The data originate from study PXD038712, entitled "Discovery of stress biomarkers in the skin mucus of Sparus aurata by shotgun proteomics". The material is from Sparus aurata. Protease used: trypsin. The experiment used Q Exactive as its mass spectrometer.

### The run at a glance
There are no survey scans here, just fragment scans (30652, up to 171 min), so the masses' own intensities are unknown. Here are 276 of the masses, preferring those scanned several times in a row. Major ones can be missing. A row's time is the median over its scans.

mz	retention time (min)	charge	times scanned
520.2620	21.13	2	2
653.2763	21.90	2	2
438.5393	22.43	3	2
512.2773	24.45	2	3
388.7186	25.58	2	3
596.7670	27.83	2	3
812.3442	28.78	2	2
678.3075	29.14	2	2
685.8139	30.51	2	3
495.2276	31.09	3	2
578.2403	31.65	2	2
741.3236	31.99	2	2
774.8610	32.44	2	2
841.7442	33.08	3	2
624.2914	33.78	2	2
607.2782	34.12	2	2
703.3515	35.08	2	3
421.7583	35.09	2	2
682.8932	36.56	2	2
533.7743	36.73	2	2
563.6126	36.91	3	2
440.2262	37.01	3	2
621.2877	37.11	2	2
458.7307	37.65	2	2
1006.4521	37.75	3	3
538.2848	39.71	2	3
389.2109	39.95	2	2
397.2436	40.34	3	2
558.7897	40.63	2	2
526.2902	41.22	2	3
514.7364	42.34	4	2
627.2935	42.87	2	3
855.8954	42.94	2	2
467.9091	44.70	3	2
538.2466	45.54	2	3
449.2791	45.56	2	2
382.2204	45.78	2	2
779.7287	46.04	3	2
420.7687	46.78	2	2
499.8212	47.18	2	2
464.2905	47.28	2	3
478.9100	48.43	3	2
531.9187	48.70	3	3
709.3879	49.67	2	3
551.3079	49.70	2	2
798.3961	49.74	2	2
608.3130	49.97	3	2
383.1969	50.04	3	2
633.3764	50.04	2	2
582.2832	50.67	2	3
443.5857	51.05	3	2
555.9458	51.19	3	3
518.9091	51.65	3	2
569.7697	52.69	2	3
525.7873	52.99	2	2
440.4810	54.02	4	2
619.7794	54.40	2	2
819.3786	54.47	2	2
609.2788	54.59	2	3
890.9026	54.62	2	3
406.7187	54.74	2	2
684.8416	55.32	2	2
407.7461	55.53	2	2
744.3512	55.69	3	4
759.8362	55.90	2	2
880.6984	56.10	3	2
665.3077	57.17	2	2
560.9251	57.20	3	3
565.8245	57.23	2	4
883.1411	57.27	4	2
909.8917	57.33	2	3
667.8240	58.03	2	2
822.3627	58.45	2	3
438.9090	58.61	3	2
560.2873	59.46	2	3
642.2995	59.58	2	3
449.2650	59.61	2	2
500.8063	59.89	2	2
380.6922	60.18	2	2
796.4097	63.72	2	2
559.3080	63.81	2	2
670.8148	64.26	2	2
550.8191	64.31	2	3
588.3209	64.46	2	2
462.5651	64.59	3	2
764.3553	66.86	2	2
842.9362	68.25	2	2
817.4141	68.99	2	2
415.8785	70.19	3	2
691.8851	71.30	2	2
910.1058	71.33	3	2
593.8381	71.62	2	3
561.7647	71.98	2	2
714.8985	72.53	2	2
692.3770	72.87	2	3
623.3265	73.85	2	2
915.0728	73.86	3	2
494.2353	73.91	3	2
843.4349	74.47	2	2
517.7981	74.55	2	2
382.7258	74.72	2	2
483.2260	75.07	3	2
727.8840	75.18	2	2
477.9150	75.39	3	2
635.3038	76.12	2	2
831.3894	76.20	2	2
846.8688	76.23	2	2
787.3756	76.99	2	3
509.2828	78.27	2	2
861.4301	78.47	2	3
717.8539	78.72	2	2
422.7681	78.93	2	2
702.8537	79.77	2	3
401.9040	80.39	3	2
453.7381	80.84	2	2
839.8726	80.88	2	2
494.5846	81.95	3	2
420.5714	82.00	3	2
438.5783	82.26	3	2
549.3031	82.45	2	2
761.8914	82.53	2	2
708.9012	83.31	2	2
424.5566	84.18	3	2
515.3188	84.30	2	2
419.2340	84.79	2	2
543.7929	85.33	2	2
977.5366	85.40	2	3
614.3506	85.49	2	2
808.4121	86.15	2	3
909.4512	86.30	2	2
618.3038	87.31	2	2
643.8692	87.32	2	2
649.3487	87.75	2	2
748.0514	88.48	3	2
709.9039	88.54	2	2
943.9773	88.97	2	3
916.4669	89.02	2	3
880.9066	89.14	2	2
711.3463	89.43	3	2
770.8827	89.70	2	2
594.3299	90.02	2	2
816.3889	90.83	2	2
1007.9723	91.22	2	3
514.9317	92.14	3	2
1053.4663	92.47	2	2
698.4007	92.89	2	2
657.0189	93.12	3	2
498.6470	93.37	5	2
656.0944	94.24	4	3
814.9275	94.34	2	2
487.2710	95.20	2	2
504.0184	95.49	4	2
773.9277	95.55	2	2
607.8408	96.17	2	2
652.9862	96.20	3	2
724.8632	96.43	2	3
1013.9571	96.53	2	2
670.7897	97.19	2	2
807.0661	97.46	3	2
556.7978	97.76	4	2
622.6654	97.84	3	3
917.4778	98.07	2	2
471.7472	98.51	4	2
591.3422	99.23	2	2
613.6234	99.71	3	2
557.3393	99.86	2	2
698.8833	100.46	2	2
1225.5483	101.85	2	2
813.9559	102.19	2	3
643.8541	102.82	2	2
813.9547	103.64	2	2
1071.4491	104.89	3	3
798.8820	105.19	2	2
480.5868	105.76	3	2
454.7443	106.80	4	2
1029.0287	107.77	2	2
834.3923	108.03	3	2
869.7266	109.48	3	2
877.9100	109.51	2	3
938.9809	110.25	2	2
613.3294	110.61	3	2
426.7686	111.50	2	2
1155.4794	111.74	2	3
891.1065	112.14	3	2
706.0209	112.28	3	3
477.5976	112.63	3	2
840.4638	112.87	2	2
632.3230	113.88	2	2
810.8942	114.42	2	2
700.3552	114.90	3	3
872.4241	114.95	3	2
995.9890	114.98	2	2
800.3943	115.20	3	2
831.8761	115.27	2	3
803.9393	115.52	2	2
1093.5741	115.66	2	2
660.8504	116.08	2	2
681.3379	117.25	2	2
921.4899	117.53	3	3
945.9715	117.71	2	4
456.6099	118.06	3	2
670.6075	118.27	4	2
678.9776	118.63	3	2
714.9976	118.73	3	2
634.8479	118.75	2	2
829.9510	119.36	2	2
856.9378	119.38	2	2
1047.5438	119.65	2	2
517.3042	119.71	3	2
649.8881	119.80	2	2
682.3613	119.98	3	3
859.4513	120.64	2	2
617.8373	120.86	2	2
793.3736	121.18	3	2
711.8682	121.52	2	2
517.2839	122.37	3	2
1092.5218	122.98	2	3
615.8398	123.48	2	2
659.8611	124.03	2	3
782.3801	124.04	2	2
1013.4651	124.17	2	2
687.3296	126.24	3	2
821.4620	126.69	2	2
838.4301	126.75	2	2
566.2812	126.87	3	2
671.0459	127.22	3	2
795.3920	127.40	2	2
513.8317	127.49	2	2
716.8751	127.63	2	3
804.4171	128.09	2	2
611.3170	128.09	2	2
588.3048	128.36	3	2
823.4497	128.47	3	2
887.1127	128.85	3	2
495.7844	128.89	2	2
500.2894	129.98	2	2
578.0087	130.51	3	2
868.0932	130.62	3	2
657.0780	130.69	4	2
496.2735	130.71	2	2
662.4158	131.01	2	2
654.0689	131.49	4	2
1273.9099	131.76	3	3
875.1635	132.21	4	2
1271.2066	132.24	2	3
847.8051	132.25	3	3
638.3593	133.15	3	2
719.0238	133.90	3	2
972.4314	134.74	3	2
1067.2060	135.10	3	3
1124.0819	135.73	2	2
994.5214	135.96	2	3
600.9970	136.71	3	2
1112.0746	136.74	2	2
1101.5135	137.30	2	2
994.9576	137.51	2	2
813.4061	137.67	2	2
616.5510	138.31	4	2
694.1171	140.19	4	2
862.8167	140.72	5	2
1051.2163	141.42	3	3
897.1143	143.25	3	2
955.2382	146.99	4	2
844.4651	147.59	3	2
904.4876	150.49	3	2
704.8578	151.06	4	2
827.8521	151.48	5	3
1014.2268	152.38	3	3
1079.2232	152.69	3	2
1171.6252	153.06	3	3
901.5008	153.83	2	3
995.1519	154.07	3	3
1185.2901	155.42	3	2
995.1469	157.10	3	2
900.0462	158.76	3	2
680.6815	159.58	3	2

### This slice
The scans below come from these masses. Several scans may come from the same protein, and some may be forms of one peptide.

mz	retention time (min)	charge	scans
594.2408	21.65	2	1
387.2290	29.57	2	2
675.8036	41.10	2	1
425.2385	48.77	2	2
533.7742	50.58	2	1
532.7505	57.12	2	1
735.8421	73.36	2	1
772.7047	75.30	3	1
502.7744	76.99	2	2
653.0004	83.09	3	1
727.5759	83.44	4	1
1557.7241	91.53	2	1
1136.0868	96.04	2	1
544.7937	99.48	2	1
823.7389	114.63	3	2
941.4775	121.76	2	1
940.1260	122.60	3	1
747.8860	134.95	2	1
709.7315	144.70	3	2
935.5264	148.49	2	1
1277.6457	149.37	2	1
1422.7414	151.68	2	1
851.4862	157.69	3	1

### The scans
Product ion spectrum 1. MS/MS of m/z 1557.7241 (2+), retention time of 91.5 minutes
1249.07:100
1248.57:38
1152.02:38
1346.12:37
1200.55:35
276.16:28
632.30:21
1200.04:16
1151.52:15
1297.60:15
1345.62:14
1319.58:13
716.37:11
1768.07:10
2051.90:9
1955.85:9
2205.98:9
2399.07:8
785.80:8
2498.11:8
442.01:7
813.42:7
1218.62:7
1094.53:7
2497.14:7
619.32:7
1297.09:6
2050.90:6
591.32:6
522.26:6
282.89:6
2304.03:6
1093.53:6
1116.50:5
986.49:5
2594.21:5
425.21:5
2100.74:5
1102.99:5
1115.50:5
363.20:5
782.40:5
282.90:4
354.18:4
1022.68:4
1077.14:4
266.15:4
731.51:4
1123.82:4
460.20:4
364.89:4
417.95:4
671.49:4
Ions assigned:
266.15  internal APP
276.16  y2
354.18  b5
363.20  internal APPP
425.21  b6
522.26  b7
591.32  a8
619.32  b8
632.30  y6
716.37  b9
813.42  b10
1102.99  y24++
1151.52  y25++
1152.02  y25++ 13C
1200.04  y26++
1200.55  y26++ 13C
1248.57  y27++
1249.07  y27++ 13C
1297.09  y28++
1297.60  y28++ 13C
1319.58  y15
1345.62  y29++
1346.12  y29++ 13C
2050.90  y22
2051.90  y22 13C
2399.07  y26
Candidate: APAGGAPPPPPPGPPPPPMDLGGSSGGGDSGPDTR
Assignment confidence: 0.90
Next best: nothing close
From: Adenylyl cyclase-associated protein (CAP1, A0A671U7N5)

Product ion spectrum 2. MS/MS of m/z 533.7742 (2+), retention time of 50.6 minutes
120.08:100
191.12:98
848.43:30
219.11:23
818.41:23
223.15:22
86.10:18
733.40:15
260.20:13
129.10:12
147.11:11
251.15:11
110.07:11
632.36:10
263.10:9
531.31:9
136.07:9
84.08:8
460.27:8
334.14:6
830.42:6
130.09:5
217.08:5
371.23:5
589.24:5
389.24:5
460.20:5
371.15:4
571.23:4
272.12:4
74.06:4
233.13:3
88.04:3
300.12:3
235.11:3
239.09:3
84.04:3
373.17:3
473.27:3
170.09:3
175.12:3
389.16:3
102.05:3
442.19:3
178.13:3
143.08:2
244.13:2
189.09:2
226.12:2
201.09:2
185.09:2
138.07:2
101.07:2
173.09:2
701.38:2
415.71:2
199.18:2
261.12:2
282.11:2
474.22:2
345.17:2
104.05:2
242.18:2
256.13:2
Ions assigned:
74.06  imm. T
84.04  imm. E-H2O
84.08  imm. K-NH3
86.10  imm. L/I
88.04  imm. D
102.05  imm. E
120.08  imm. F
129.10  y1-H2O
130.09  y1-NH3
143.08  internal AA
147.11  y1
173.09  internal TA
189.09  internal DT-CO
191.12  a2
201.09  internal AE
217.08  internal DT
219.11  b2
226.12  internal TAA-H2O
235.11  internal FD-CO
242.18  y2-H2O
244.13  internal TAA
260.20  y2
263.10  internal FD
272.12  internal AAE
334.14  b3
345.17  internal TTAA
371.23  y3-H2O
373.17  internal TAAE
389.16  internal DTTA
389.24  y3
415.71  y8-H2O++
460.27  y4
531.31  y5
632.36  y6
733.40  y7
830.42  y8-H2O
848.43  y8
Candidate: AFDTTAAELK
Assignment confidence: 0.99
Next best: nothing close
From: a variant or close relative of B30.2/SPRY domain-containing protein (LOC115570627, A0A671Y2X0)

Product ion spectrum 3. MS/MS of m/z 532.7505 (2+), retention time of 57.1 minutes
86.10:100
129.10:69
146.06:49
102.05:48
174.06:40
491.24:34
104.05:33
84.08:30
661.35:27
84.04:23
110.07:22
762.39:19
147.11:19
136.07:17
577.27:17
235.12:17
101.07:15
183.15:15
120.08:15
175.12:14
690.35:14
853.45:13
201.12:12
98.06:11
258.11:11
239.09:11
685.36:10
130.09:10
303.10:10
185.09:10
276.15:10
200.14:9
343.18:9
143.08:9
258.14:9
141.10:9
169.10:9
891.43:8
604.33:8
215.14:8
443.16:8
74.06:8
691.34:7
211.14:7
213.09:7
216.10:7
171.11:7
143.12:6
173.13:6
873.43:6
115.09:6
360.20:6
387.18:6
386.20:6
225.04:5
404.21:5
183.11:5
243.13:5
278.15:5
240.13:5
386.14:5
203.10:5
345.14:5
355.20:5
Ions assigned:
74.06  imm. T
84.04  imm. E-H2O
84.08  imm. K-NH3
86.10  imm. L/I
101.07  imm. Q
102.05  imm. E
104.05  imm. M
129.10  y1-H2O
130.09  y1-NH3
143.12  internal GL-CO
146.06  a1
147.11  y1
171.11  internal GL
173.13  internal LS-CO
174.06  b1
183.11  internal LS-H2O
201.12  internal LS
216.10  internal SQ
258.11  internal QE
258.14  y2-H2O
276.15  y2
303.10  b2
345.14  internal SQE
386.14  b3-H2O
386.20  y3-H2O
387.18  y3-NH3
404.21  y3
443.16  b4-H2O
491.24  y4
604.33  y5
661.35  y6
762.39  y7
873.43  y8-H2O
891.43  y8
Candidate: [Acetyl]-METGLSQEK
Assignment confidence: 0.99
Next best: nothing close
From: Bleomycin hydrolase (BLMH, A0A671WMG5)

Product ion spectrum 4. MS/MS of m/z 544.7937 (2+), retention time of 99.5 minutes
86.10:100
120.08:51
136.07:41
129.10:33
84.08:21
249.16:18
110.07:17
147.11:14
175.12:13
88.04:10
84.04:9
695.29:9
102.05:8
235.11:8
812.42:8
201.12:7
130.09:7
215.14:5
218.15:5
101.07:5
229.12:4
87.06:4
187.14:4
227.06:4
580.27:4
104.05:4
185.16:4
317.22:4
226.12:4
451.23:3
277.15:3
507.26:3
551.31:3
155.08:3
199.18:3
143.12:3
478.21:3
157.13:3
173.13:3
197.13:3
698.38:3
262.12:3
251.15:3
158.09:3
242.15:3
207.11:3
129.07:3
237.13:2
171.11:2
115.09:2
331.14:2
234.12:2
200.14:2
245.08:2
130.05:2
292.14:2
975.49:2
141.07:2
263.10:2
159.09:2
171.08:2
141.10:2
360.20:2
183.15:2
Ions assigned:
84.08  imm. K-NH3
86.10  imm. L/I
87.06  imm. N
120.08  imm. F
129.10  y1-H2O
130.09  y1-NH3
136.07  imm. Y
143.12  internal VA-CO
147.11  y1
171.11  internal VA
200.14  y2-H2O
201.12  y2-NH3
207.11  internal FS-CO
218.15  y2
234.12  internal NF-CO
235.11  internal FS
249.16  a2
262.12  internal NF
277.15  b2
317.22  y3
551.31  y5
698.38  y6
812.42  y7
975.49  y8
Candidate: LYNFSFVAK
Assignment confidence: 0.99
Next best: nothing close
From: Trafficking protein particle complex subunit 11 (TRAPPC11, A0A671V6Y8)

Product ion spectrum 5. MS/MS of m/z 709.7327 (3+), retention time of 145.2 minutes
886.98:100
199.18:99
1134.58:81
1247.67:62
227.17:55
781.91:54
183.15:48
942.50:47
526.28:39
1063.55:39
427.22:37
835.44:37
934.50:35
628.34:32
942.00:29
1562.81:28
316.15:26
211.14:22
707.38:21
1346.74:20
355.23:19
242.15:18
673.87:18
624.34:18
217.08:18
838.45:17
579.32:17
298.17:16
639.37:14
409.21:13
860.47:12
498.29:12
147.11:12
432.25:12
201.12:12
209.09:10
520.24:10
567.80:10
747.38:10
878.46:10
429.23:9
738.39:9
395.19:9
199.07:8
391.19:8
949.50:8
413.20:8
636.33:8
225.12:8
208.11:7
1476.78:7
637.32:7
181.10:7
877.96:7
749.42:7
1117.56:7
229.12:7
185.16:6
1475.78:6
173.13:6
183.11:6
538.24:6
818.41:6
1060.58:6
Ions assigned:
147.11  y1
173.13  internal IS-CO
183.11  internal IS-H2O
183.15  internal PI-CO
199.07  internal SE-H2O
199.18  a2
201.12  internal IS
211.14  internal PI
217.08  internal SE
227.17  b2
229.12  internal EV
242.15  internal LQ
298.17  internal PIS
316.15  internal SEV
355.23  b3
427.22  internal PISE
429.23  internal ISEV
432.25  y3
526.28  internal PISEV
567.80  y9++
579.32  y4
624.34  y10++
639.37  internal PISEVI
673.87  y11++
707.38  y5
738.39  y12++
781.91  y13++
818.41  y6-NH3
835.44  y6
838.45  y14++
877.96  y15-H2O++
878.46  y15-NH3++
886.98  y15++
934.50  y7
942.00  y16-H2O++
942.50  y16-NH3++
1063.55  y8
1117.56  y9-NH3
1134.58  y9
1247.67  y10
1346.74  y11
1475.78  y12
1476.78  y12 13C
1562.81  y13
Candidate: LLQPISEVIAEVQQFREK
Assignment confidence: 0.99
Next best: nothing close
From: Adenylyl cyclase-associated protein (CAP1, A0A671U7N5)

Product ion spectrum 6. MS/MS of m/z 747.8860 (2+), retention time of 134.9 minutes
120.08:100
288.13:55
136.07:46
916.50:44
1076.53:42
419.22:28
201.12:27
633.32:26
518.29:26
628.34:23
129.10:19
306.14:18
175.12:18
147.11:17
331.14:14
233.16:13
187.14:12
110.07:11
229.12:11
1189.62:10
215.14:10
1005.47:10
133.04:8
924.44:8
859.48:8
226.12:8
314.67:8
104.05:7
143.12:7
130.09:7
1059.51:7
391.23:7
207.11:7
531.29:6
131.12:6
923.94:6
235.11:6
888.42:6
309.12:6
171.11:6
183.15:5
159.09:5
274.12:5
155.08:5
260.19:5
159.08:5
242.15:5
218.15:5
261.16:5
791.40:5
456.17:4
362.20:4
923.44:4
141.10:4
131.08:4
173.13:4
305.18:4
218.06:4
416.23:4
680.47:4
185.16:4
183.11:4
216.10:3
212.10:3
Ions assigned:
120.08  imm. F
129.10  y1-H2O
130.09  y1-NH3
131.08  a2
133.04  imm. C(cam)
143.12  internal GL-CO
147.11  y1
159.08  b2
171.11  internal GL
201.12  y2-NH3
207.11  internal SF-CO
216.10  internal GSA
218.06  internal C[Carbamidomethyl]G
218.15  y2
229.12  internal VE
233.16  internal FL-CO
235.11  internal SF
261.16  internal FL
274.12  internal LC[Carbamidomethyl]
288.13  b3-H2O
305.18  y3
306.14  b3
331.14  internal LC[Carbamidomethyl]G
362.20  y4
391.23  a4
419.22  b4
518.29  y6
859.48  y9
916.50  y10
1059.51  y11-NH3
1076.53  b10
1189.62  y12
Candidate: ASFLC[Carbamidomethyl]GLVEVGGSAK
Assignment confidence: 0.99
Next best: nothing close
From: a variant or close relative of B30.2/SPRY domain-containing protein (LOC115570627, A0A671Y2X0)

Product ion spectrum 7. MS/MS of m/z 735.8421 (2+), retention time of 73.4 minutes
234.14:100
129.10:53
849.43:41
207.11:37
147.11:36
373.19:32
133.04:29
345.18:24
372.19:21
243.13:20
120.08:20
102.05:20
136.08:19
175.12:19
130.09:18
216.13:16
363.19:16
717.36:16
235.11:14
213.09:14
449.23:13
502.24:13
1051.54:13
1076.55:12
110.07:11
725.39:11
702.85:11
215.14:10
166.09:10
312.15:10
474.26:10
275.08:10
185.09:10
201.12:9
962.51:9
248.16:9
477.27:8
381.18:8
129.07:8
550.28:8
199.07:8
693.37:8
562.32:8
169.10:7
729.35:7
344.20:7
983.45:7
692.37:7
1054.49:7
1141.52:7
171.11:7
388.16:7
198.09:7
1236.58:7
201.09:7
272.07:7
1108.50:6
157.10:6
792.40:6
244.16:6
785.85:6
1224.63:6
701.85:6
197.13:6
Ions assigned:
102.05  imm. E
120.08  imm. F
129.10  y1-H2O
130.09  y1-NH3
133.04  imm. C(cam)
147.11  y1
207.11  a2
216.13  y2-H2O
234.14  y2
235.11  b2
344.20  y3-H2O
345.18  y3-NH3
388.16  internal C[Carbamidomethyl]NL
449.23  y4
562.32  y5
792.40  y7
849.43  y8
962.51  y9
1076.55  y10
1236.58  y11
Candidate: SFC[Carbamidomethyl]NLGTELSQSK
Assignment confidence: 0.90
Next best: nothing close
From: Microtubule actin crosslinking factor 1 (MACF1, A0A671XCI9)

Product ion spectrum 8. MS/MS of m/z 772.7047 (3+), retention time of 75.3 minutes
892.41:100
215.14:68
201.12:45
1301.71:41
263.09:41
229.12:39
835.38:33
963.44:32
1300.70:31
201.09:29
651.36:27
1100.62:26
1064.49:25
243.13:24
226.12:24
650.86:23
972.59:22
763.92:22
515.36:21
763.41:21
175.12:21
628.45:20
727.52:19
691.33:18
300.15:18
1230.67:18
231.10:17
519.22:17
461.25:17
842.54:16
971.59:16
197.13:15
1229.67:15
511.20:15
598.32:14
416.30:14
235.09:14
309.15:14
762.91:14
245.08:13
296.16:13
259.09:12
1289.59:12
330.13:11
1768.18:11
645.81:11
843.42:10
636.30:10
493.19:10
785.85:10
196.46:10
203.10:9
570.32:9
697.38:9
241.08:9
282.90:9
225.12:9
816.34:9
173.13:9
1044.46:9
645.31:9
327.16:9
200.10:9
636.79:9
Ions assigned:
175.12  y1
201.12  a2
229.12  b2
300.15  b3
309.15  internal PQT-H2O
327.16  internal PQT
461.25  y4
570.32  a6
598.32  b6
636.30  y13-H2O++
636.79  y13-NH3++
645.31  y13++
645.81  y13++ 13C
691.33  y6
697.38  b7
835.38  y8
892.41  y9
963.44  y10
1064.49  y11
1289.59  y13
Candidate: DLAQGLVQDSPQTAGGSTEGTQR
Assignment confidence: 0.99
Next best: nothing close
From: Microtubule actin crosslinking factor 1 (MACF1, A0A671XCI9)

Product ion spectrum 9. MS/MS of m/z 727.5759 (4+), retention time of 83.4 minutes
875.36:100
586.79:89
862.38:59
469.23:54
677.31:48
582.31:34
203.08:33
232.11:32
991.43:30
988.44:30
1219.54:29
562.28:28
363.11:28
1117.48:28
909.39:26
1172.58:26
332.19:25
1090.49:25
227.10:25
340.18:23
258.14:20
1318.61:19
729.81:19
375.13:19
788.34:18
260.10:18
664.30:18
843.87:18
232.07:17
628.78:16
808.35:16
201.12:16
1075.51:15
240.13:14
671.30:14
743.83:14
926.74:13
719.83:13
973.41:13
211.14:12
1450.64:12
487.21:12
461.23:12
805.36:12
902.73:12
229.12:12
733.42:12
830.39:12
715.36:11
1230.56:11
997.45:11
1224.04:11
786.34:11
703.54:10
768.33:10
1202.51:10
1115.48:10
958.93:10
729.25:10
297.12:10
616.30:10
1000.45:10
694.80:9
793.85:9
Ions assigned:
203.08  b2
258.14  y2-NH3
332.19  y3
363.11  b3
375.13  internal C[Carbamidomethyl]VD
461.23  y4
487.21  y9-H2O++
562.28  y5
677.31  y6
729.81  b13++
786.34  b14-H2O++
788.34  y7-NH3
793.85  y14++
805.36  y7
862.38  y8
909.39  b16++
958.93  b17++
973.41  y9-H2O
991.43  y9
1090.49  y10
1202.51  y11-NH3
1219.54  y11
1318.61  y12
Candidate: MAC[Carbamidomethyl]VDASTKDELHMVEVEGQDTEGQK
Assignment confidence: 0.99
Next best: nothing close
From: Nucleophosmin 1a (npm1a, A0A671TUQ4)

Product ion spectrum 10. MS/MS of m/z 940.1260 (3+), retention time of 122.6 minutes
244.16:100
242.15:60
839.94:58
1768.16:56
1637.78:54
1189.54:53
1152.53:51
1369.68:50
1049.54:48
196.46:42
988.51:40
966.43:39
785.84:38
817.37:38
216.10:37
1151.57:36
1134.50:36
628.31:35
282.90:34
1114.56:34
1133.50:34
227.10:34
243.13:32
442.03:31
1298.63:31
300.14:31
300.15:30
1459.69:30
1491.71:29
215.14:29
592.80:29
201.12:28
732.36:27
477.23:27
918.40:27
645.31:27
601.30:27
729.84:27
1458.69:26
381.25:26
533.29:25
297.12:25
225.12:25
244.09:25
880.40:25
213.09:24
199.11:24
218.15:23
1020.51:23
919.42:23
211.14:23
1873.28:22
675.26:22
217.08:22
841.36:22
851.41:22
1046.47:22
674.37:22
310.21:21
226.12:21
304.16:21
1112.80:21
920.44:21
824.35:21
Ions assigned:
244.16  y2
300.15  internal EGI
601.30  b10++
628.31  b11-NH3++
645.31  y6
729.84  b13++
817.37  y8
918.40  y9
1020.51  b19-H2O++
1046.47  y10
1114.56  b9
1133.50  y11
1134.50  y11 13C
1458.69  b13
1459.69  b13 13C
Candidate: RPQFDQLTQSAEGILSQTGDSAQDPK picked at isotope +1
Assignment confidence: 0.90
Next best: nothing close
From: Microtubule actin crosslinking factor 1 (MACF1, A0A671XCI9)

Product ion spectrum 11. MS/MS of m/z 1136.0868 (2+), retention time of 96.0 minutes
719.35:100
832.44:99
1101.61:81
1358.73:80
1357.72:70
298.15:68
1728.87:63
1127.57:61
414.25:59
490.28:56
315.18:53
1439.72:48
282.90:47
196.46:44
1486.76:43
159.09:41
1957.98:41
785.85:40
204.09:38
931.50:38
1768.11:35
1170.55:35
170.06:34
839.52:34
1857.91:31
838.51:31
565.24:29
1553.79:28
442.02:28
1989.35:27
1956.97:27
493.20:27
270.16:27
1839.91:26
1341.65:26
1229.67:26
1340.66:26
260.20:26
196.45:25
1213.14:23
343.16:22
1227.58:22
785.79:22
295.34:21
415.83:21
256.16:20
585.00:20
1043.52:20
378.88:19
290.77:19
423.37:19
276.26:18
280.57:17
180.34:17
Ions assigned:
159.09  imm. W
260.20  y2
298.15  b2-NH3
315.18  b2
343.16  internal VEN
414.25  b3
490.28  y4
719.35  y6
832.44  y7
931.50  y8
1101.61  y10
1127.57  prec-NH3++
1170.55  b10
1227.58  b11
1229.67  y11
1340.66  b12
1357.72  y13
1358.73  y13 13C
1439.72  b13
1486.76  y14
1728.87  y16
1839.91  y17-H2O
1857.91  y17
1956.97  y18
1957.98  y18 13C
Candidate: WKVENQEGAQGLVINDTELK
Assignment confidence: 0.99
Next best: nothing close
From: Adenylyl cyclase-associated protein (CAP1, A0A671U7N5)

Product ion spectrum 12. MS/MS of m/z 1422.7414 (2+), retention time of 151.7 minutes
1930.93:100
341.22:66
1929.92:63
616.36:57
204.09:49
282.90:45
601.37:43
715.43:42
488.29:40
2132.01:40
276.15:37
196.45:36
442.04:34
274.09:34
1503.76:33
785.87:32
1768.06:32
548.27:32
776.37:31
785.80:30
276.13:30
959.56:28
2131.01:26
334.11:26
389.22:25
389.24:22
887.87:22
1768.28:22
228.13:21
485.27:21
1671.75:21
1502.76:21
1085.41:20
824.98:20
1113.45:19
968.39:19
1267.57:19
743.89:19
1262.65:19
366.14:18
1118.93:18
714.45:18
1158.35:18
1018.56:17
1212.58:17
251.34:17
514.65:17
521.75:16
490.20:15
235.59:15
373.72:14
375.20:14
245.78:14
Ions assigned:
276.15  y2
341.22  b3
375.20  internal VQF
389.22  internal QFL
389.24  y3
488.29  b4
601.37  b5
616.36  y5
714.45  b6
715.43  y6
959.56  y8
1502.76  y13
1503.76  y13 13C
1929.92  y17
1930.93  y17 13C
2131.01  y19
2132.01  y19 13C
Candidate: LVQFLLSNPTNDGGQWDMLVNLIEK
Assignment confidence: 0.90
Next best: nothing close
From: Bleomycin hydrolase (BLMH, A0A671WMG5)

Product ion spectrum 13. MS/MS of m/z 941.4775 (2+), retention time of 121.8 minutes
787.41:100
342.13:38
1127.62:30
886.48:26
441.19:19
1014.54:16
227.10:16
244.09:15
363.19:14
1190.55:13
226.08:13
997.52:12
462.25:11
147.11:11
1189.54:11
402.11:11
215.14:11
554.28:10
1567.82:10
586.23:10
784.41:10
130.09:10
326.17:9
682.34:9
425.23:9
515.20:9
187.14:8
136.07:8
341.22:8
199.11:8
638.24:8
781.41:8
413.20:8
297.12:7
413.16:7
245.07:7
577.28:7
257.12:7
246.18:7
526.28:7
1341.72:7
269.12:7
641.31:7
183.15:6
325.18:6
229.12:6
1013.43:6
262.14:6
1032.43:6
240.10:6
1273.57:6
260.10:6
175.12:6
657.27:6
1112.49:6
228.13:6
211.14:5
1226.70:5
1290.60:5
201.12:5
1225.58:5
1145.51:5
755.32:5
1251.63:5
Ions assigned:
130.09  y1-NH3
147.11  y1
183.15  internal PL-CO
199.11  internal PE-CO
201.12  internal VT
211.14  internal PL
226.08  b2-H2O
227.10  internal PE
228.13  internal QV
229.12  internal LD
244.09  b2
245.07  internal ED
262.14  y2
297.12  b3-H2O
325.18  internal QVP
326.17  internal PLD
341.22  internal VLQ
342.13  internal PED
363.19  y3
413.16  internal APED
425.23  internal VPLD
441.19  internal PEDV
462.25  y4
526.28  internal PLDVT
554.28  internal PEDVL
577.28  y5
638.24  b6-H2O
641.31  internal PLDVTD
682.34  internal PEDVLQ
755.32  b7
784.41  y14++
787.41  y7
886.48  y8
997.52  y9-NH3
1014.54  y9
1127.62  y10
1226.70  y11
1341.72  y12
1567.82  y14
Candidate: ENAPEDVLQVPLDVTDK
Assignment confidence: 0.99
Next best: nothing close
From: Cadherin 26, tandem duplicate 1 (A0A671W4A9)

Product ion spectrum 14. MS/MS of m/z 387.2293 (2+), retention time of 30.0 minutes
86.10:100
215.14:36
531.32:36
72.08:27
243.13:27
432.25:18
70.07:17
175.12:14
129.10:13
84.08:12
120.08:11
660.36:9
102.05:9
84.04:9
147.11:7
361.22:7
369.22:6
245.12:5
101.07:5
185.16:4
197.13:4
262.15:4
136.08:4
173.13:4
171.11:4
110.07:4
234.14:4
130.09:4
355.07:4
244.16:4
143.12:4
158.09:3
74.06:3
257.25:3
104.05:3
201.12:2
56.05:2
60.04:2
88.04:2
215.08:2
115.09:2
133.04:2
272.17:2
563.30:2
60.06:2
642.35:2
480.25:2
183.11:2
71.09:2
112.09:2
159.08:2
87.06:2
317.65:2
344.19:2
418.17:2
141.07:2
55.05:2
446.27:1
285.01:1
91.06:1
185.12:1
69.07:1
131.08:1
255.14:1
Ions assigned:
60.04  imm. S
72.08  imm. V
84.04  imm. E-H2O
86.10  imm. L/I
102.05  imm. E
112.09  imm. R-NH3
143.12  internal VA-CO
158.09  y1-NH3
171.11  internal VA
175.12  y1
215.14  a2
243.13  b2
245.12  y2-NH3
262.15  y2
344.19  y3-NH3
361.22  y3
432.25  y4
531.32  y5
642.35  y6-H2O
660.36  y6
Candidate: LEVAVSR
Assignment confidence: 0.99
Next best: nothing close
From: Adenylyl cyclase-associated protein (CAP1, A0A671U7N5)

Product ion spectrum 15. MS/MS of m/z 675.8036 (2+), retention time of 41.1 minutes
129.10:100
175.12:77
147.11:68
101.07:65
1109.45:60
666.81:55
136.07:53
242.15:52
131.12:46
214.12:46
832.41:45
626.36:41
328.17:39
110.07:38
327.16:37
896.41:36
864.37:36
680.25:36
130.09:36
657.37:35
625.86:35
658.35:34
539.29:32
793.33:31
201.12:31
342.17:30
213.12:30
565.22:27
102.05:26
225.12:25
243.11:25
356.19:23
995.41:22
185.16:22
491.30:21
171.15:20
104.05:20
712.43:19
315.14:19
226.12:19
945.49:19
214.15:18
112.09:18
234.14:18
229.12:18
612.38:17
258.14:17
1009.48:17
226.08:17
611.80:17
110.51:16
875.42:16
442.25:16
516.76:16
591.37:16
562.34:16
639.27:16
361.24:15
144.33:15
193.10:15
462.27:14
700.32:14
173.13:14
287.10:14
Ions assigned:
101.07  imm. Q
102.05  imm. E
104.05  imm. M
129.10  y1-H2O
130.09  y1-NH3
147.11  y1
214.15  a2
225.12  b2-NH3
242.15  b2
258.14  y2-H2O
356.19  b3
565.22  y4
680.25  y5
793.33  y6
864.37  y7
995.41  y8
1109.45  y9
Candidate: IQNMALDC[Carbamidomethyl]EEK
Assignment confidence: 0.99
Next best: nothing close
From: Microtubule actin crosslinking factor 1 (MACF1, A0A671XCI9)

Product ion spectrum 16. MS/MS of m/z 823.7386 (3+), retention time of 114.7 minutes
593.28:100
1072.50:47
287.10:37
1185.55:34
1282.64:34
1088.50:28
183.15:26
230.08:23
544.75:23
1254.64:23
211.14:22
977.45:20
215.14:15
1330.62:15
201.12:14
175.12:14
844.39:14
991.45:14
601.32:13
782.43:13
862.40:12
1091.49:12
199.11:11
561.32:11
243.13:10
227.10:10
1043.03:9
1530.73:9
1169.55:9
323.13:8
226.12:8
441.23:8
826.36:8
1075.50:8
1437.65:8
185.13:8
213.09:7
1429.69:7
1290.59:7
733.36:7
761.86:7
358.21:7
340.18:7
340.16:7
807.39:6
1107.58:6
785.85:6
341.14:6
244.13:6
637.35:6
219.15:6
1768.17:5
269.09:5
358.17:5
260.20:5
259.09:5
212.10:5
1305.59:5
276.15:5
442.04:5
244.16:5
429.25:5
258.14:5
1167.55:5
Ions assigned:
230.08  b2
258.14  y2-H2O
269.09  b3-H2O
276.15  y2
287.10  b3
601.32  y5
1167.55  y10
1330.62  y11
1429.69  y12
1530.73  y13
Candidate: DNGVPLETLTVYQTAEHPDLEK
Assignment confidence: 0.90
Next best: nothing close
From: Uroporphyrinogen-III synthase (UROS, A0A671Y4L0)

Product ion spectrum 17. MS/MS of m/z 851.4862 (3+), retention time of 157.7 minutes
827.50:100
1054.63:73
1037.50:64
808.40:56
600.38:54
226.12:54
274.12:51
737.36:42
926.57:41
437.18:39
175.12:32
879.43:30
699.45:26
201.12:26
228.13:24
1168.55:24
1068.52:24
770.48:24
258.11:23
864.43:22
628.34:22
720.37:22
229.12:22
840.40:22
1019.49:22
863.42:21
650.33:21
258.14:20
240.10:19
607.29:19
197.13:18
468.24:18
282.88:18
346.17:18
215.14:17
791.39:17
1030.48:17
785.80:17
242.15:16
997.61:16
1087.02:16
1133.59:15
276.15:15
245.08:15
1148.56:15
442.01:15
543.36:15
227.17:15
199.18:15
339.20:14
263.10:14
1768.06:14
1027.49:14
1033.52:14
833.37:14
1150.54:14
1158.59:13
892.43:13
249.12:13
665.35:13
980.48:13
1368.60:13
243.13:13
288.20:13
Ions assigned:
175.12  y1
228.13  internal GAV
242.15  internal LGA
258.14  internal SGL
288.20  y2
543.36  y5
600.38  y6
699.45  y7
770.48  y8
827.50  y9
926.57  y10
997.61  y11
1027.49  b11-H2O
1054.63  y12
1158.59  b12
Candidate: ATDSGLTLGQTLLGAVGAVGAVGAALLR
Assignment confidence: 0.90
Next best: nothing close
From: Microtubule actin crosslinking factor 1 (MACF1, A0A671XCI9)

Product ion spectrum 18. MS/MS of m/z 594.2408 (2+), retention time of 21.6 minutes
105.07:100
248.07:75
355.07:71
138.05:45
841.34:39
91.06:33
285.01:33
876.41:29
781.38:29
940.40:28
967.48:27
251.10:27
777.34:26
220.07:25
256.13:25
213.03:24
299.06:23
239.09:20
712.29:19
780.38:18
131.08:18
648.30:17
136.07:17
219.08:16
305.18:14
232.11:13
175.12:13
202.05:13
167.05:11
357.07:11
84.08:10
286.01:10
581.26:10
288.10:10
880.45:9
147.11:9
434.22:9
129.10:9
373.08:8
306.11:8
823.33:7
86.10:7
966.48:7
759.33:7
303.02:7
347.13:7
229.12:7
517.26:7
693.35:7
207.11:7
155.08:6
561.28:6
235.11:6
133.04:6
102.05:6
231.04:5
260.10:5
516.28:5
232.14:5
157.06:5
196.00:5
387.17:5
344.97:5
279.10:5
Ions assigned:
84.08  imm. K-NH3
102.05  imm. E
129.10  y1-H2O
133.04  imm. C(cam)
147.11  y1
220.07  a2
248.07  b2
305.18  y3
347.13  b3
434.22  y4
517.26  y5-CH4SO
581.26  y5
648.30  y6-CH4SO
712.29  y6
777.34  y7-CH4SO
823.33  y7-H2O
841.34  y7
876.41  y8-CH4SO
940.40  y8
Candidate: SC[Carbamidomethyl]VEMM[Oxidation]EGTK
Assignment confidence: 0.95
Next best: nothing close
From: B30.2/SPRY domain-containing protein (LOC115570627, A0A671Y2X0)
Likely also present: AM[Oxidation]SVSSSSSGIR, charge 2, m/z 592.78; its peaks: y1 175.12, b2 219.08, b3 306.11, y7 693.35, y8 780.38, y10 966.48

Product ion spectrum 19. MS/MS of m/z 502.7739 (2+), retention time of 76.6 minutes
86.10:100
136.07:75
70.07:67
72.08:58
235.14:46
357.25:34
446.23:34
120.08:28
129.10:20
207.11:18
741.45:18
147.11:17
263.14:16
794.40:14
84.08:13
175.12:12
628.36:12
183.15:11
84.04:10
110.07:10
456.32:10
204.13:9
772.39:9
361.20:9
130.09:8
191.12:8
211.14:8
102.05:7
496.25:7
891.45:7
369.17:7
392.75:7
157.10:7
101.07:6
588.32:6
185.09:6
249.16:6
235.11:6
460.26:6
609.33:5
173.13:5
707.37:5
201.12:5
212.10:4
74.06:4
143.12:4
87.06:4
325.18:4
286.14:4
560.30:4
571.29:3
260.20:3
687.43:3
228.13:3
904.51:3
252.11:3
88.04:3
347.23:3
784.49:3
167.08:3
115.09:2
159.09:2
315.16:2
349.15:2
Ions assigned:
70.07  imm. P
84.04  imm. E-H2O
84.08  imm. K-NH3
86.10  imm. L/I
87.06  imm. N
102.05  imm. E
120.08  imm. F
129.10  y1-H2O
130.09  y1-NH3
147.11  y1
183.15  a2
204.13  y2
211.14  b2
315.16  y3-H2O
349.15  internal SFN
446.23  y8++
560.30  y5
707.37  y6
794.40  y7
891.45  y8
Candidate: IPSFNIEGK
Assignment confidence: 0.99
Next best: nothing close
From: a variant or close relative of B30.2/SPRY domain-containing protein (LOC115570627, A0A671Y2X0)

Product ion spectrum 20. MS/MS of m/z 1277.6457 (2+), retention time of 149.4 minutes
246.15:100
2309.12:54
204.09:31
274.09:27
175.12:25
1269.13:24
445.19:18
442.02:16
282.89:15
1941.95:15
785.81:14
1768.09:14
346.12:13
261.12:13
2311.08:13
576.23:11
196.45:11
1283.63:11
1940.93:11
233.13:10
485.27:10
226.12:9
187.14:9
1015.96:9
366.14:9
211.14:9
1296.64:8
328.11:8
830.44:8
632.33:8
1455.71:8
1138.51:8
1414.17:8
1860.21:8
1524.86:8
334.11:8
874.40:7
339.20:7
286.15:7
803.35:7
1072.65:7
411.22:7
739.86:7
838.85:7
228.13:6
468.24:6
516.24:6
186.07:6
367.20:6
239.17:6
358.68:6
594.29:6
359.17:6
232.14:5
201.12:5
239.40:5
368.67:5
Ions assigned:
175.12  y1
246.15  y2
328.11  b3-H2O
346.12  b3
445.19  b4
576.23  b5
803.35  b7
874.40  b8
1269.13  prec-NH3++
1283.63  y11
2309.12  b21
Candidate: [Acetyl]-SSEVMNIAALGRPFTLGMLYDAR
Assignment confidence: 0.90
Next best: nothing close
From: a variant or close relative of B30.2/SPRY domain-containing protein (LOC115570627, A0A671Y2X0)

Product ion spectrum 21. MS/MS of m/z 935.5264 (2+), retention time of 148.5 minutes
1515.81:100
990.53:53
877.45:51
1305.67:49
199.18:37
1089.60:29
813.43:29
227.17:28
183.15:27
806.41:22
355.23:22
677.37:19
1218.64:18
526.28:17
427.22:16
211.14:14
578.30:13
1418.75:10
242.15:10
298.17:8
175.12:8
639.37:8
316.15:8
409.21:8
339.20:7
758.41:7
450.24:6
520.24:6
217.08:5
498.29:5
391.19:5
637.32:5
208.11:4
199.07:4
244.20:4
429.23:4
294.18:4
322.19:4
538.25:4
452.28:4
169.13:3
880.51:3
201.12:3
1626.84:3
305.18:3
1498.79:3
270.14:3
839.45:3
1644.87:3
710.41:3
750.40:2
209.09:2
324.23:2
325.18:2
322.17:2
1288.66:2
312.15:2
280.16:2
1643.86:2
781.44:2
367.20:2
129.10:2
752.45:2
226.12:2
Against scan 5, this peptide measures about 257.14 Da lighter. The peaks in common include scan 5's b2 and b3. Moved by the same mass: scan 5's y3 to 175.12 (y1 here), y4 to 322.19 (y2 here), y5 to 450.24 (y3 here), y6 to 578.30 (y4 here), y7 to 677.37 (y5 here).
Ions assigned:
175.12  y1
183.15  internal PI-CO
199.07  internal SE-H2O
199.18  a2
201.12  internal IS
211.14  internal PI
217.08  internal SE
226.12  internal QP
227.17  b2
242.15  internal LQ
280.16  internal PIS-H2O
298.17  internal PIS
316.15  internal SEV
322.19  y2
339.20  internal LQP
355.23  b3
427.22  internal PISE
429.23  internal ISEV
450.24  y3
452.28  b4
526.28  internal PISEV
578.30  y4
639.37  internal PISEVI
677.37  y5
758.41  y13++
781.44  b7
806.41  y6
813.43  y14-H2O++
877.45  y7
880.51  b8
990.53  y8
1089.60  y9
1218.64  y10
1305.67  y11
1418.75  y12
1498.79  y13-NH3
1515.81  y13
1626.84  y14-NH3
1643.86  y14
1644.87  y14 13C
Candidate: LLQPISEVIAEVQQFR
Assignment confidence: 0.99
Next best: nothing close
From: Adenylyl cyclase-associated protein (CAP1, A0A671U7N5)

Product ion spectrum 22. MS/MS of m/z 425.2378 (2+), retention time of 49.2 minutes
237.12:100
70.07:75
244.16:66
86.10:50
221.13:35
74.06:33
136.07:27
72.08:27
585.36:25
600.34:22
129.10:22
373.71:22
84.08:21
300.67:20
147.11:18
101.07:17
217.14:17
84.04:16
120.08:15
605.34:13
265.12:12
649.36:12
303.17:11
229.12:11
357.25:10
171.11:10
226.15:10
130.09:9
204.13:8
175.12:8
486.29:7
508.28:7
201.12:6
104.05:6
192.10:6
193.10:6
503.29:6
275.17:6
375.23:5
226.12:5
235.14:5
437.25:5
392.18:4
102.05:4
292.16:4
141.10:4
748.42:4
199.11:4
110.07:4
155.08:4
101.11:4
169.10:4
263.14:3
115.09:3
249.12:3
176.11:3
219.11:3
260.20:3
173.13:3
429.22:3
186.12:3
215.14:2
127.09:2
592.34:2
Ions assigned:
70.07  imm. P
72.08  imm. V
74.06  a1
84.04  imm. E-H2O
84.08  imm. K-NH3
86.10  imm. L/I
101.11  imm. K
102.05  imm. E
129.10  y1-H2O
130.09  y1-NH3
136.07  imm. Y
147.11  y1
201.12  internal VE-CO
226.15  y2-H2O
229.12  internal VE
235.14  internal YV-CO
237.12  a2
244.16  y2
263.14  internal YV
265.12  b2
357.25  y3
392.18  internal YVE
486.29  y4
585.36  y5
748.42  y6
Candidate: TYVELPK
Assignment confidence: 0.99
Next best: nothing close
From: B30.2/SPRY domain-containing protein (LOC115570627, A0A671Y2X0)

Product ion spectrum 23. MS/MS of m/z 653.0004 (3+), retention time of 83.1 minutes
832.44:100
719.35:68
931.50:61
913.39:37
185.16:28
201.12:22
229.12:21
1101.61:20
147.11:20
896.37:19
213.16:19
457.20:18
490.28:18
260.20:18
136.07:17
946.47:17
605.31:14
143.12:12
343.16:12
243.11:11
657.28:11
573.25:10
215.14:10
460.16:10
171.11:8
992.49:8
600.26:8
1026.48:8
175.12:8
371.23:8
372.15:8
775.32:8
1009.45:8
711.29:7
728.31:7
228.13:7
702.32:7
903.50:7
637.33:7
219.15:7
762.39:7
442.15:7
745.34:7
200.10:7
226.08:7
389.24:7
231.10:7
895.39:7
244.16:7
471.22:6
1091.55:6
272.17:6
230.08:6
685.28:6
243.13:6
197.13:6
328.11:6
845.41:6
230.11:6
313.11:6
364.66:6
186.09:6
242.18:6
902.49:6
Compared with scan 11, this peptide measures about 314.18 Da lighter. The peaks in common include that scan's y2, y4, y6, y7, y8 and y10. Moved by the same mass: scan 11's b11 to 913.39 (b9 here), b12 to 1026.48 (b10 here).
Ions assigned:
143.12  internal GL-CO
147.11  y1
171.11  internal GL
185.16  internal LV-CO
186.09  internal QG
200.10  internal AQ
201.12  a2
213.16  internal LV
215.14  internal EL-CO
228.13  internal IN
229.12  b2
230.08  internal ND
231.10  internal TE
242.18  y2-H2O
243.11  internal NQ
243.13  internal EL
260.20  y2
343.16  b3
371.23  y3-H2O
372.15  internal ENQ
389.24  y3
460.16  internal NDTE
471.22  b4
490.28  y4
600.26  b5
605.31  y5
657.28  b6
702.32  y6-NH3
711.29  b7-NH3
719.35  y6
728.31  b7
832.44  y7
895.39  b9-H2O
896.37  b9-NH3
913.39  b9
931.50  y8
1009.45  b10-NH3
1026.48  b10
1101.61  y10
Candidate: VENQEGAQGLVINDTELK
Assignment confidence: 0.99
Next best: nothing close
From: Adenylyl cyclase-associated protein (CAP1, A0A671U7N5)

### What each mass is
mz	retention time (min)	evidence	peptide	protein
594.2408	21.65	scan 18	SC[Carbamidomethyl]VEMM[Oxidation]EGTK	B30.2/SPRY domain-containing protein (A0A671Y2X0)
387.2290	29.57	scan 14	LEVAVSR	CAP1
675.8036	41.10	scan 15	IQNMALDC[Carbamidomethyl]EEK	MACF1
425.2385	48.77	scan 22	TYVELPK	B30.2/SPRY domain-containing protein (A0A671Y2X0)
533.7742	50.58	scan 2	AFDTTAAELK	a variant or close relative of B30.2/SPRY domain-containing protein (A0A671Y2X0)
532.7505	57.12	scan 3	[Acetyl]-METGLSQEK	BLMH
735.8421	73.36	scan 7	SFC[Carbamidomethyl]NLGTELSQSK	MACF1
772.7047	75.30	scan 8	DLAQGLVQDSPQTAGGSTEGTQR	MACF1
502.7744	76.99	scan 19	IPSFNIEGK	a variant or close relative of B30.2/SPRY domain-containing protein (A0A671Y2X0)
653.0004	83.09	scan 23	VENQEGAQGLVINDTELK	CAP1
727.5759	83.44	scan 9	MAC[Carbamidomethyl]VDASTKDELHMVEVEGQDTEGQK	npm1a
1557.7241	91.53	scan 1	APAGGAPPPPPPGPPPPPMDLGGSSGGGDSGPDTR	CAP1
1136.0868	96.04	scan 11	WKVENQEGAQGLVINDTELK	CAP1
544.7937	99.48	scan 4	LYNFSFVAK	TRAPPC11
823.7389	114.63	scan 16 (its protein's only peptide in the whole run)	DNGVPLETLTVYQTAEHPDLEK	UROS (rests on one peptide)
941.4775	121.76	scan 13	ENAPEDVLQVPLDVTDK	Cadherin 26, tandem duplicate 1 (A0A671W4A9)
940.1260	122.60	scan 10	RPQFDQLTQSAEGILSQTGDSAQDPK picked at isotope +1	MACF1
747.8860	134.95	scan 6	ASFLC[Carbamidomethyl]GLVEVGGSAK	a variant or close relative of B30.2/SPRY domain-containing protein (A0A671Y2X0)
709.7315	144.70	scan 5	LLQPISEVIAEVQQFREK	CAP1
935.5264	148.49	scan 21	LLQPISEVIAEVQQFR	CAP1
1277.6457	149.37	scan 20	[Acetyl]-SSEVMNIAALGRPFTLGMLYDAR	a variant or close relative of B30.2/SPRY domain-containing protein (A0A671Y2X0)
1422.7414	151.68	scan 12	LVQFLLSNPTNDGGQWDMLVNLIEK	BLMH
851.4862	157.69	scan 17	ATDSGLTLGQTLLGAVGAVGAVGAALLR	MACF1

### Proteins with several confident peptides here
- Scans 1, 5, 11, 14, 21 and 23: 6 peptides of Adenylyl cyclase-associated protein (CAP1, A0A671U7N5). These scans cover residues 11-17, 104-121, 223-257 and 331-350 of its 477 residues.
- Scans 2, 6, 18, 19, 20 and 22: 6 peptides of B30.2/SPRY domain-containing protein (LOC115570627, A0A671Y2X0) or of its close relatives.
- Scans 3 and 12: 2 peptides of Bleomycin hydrolase (BLMH, A0A671WMG5). These scans cover residues 1-9 and 131-155 of its 452 residues.
- Scans 7, 8, 10, 15 and 17: 5 peptides of Microtubule actin crosslinking factor 1 (MACF1, A0A671XCI9). These scans cover residues 437-447, 549-576, 2489-2501, 2840-2865 and 3290-3312 of its 5711 residues.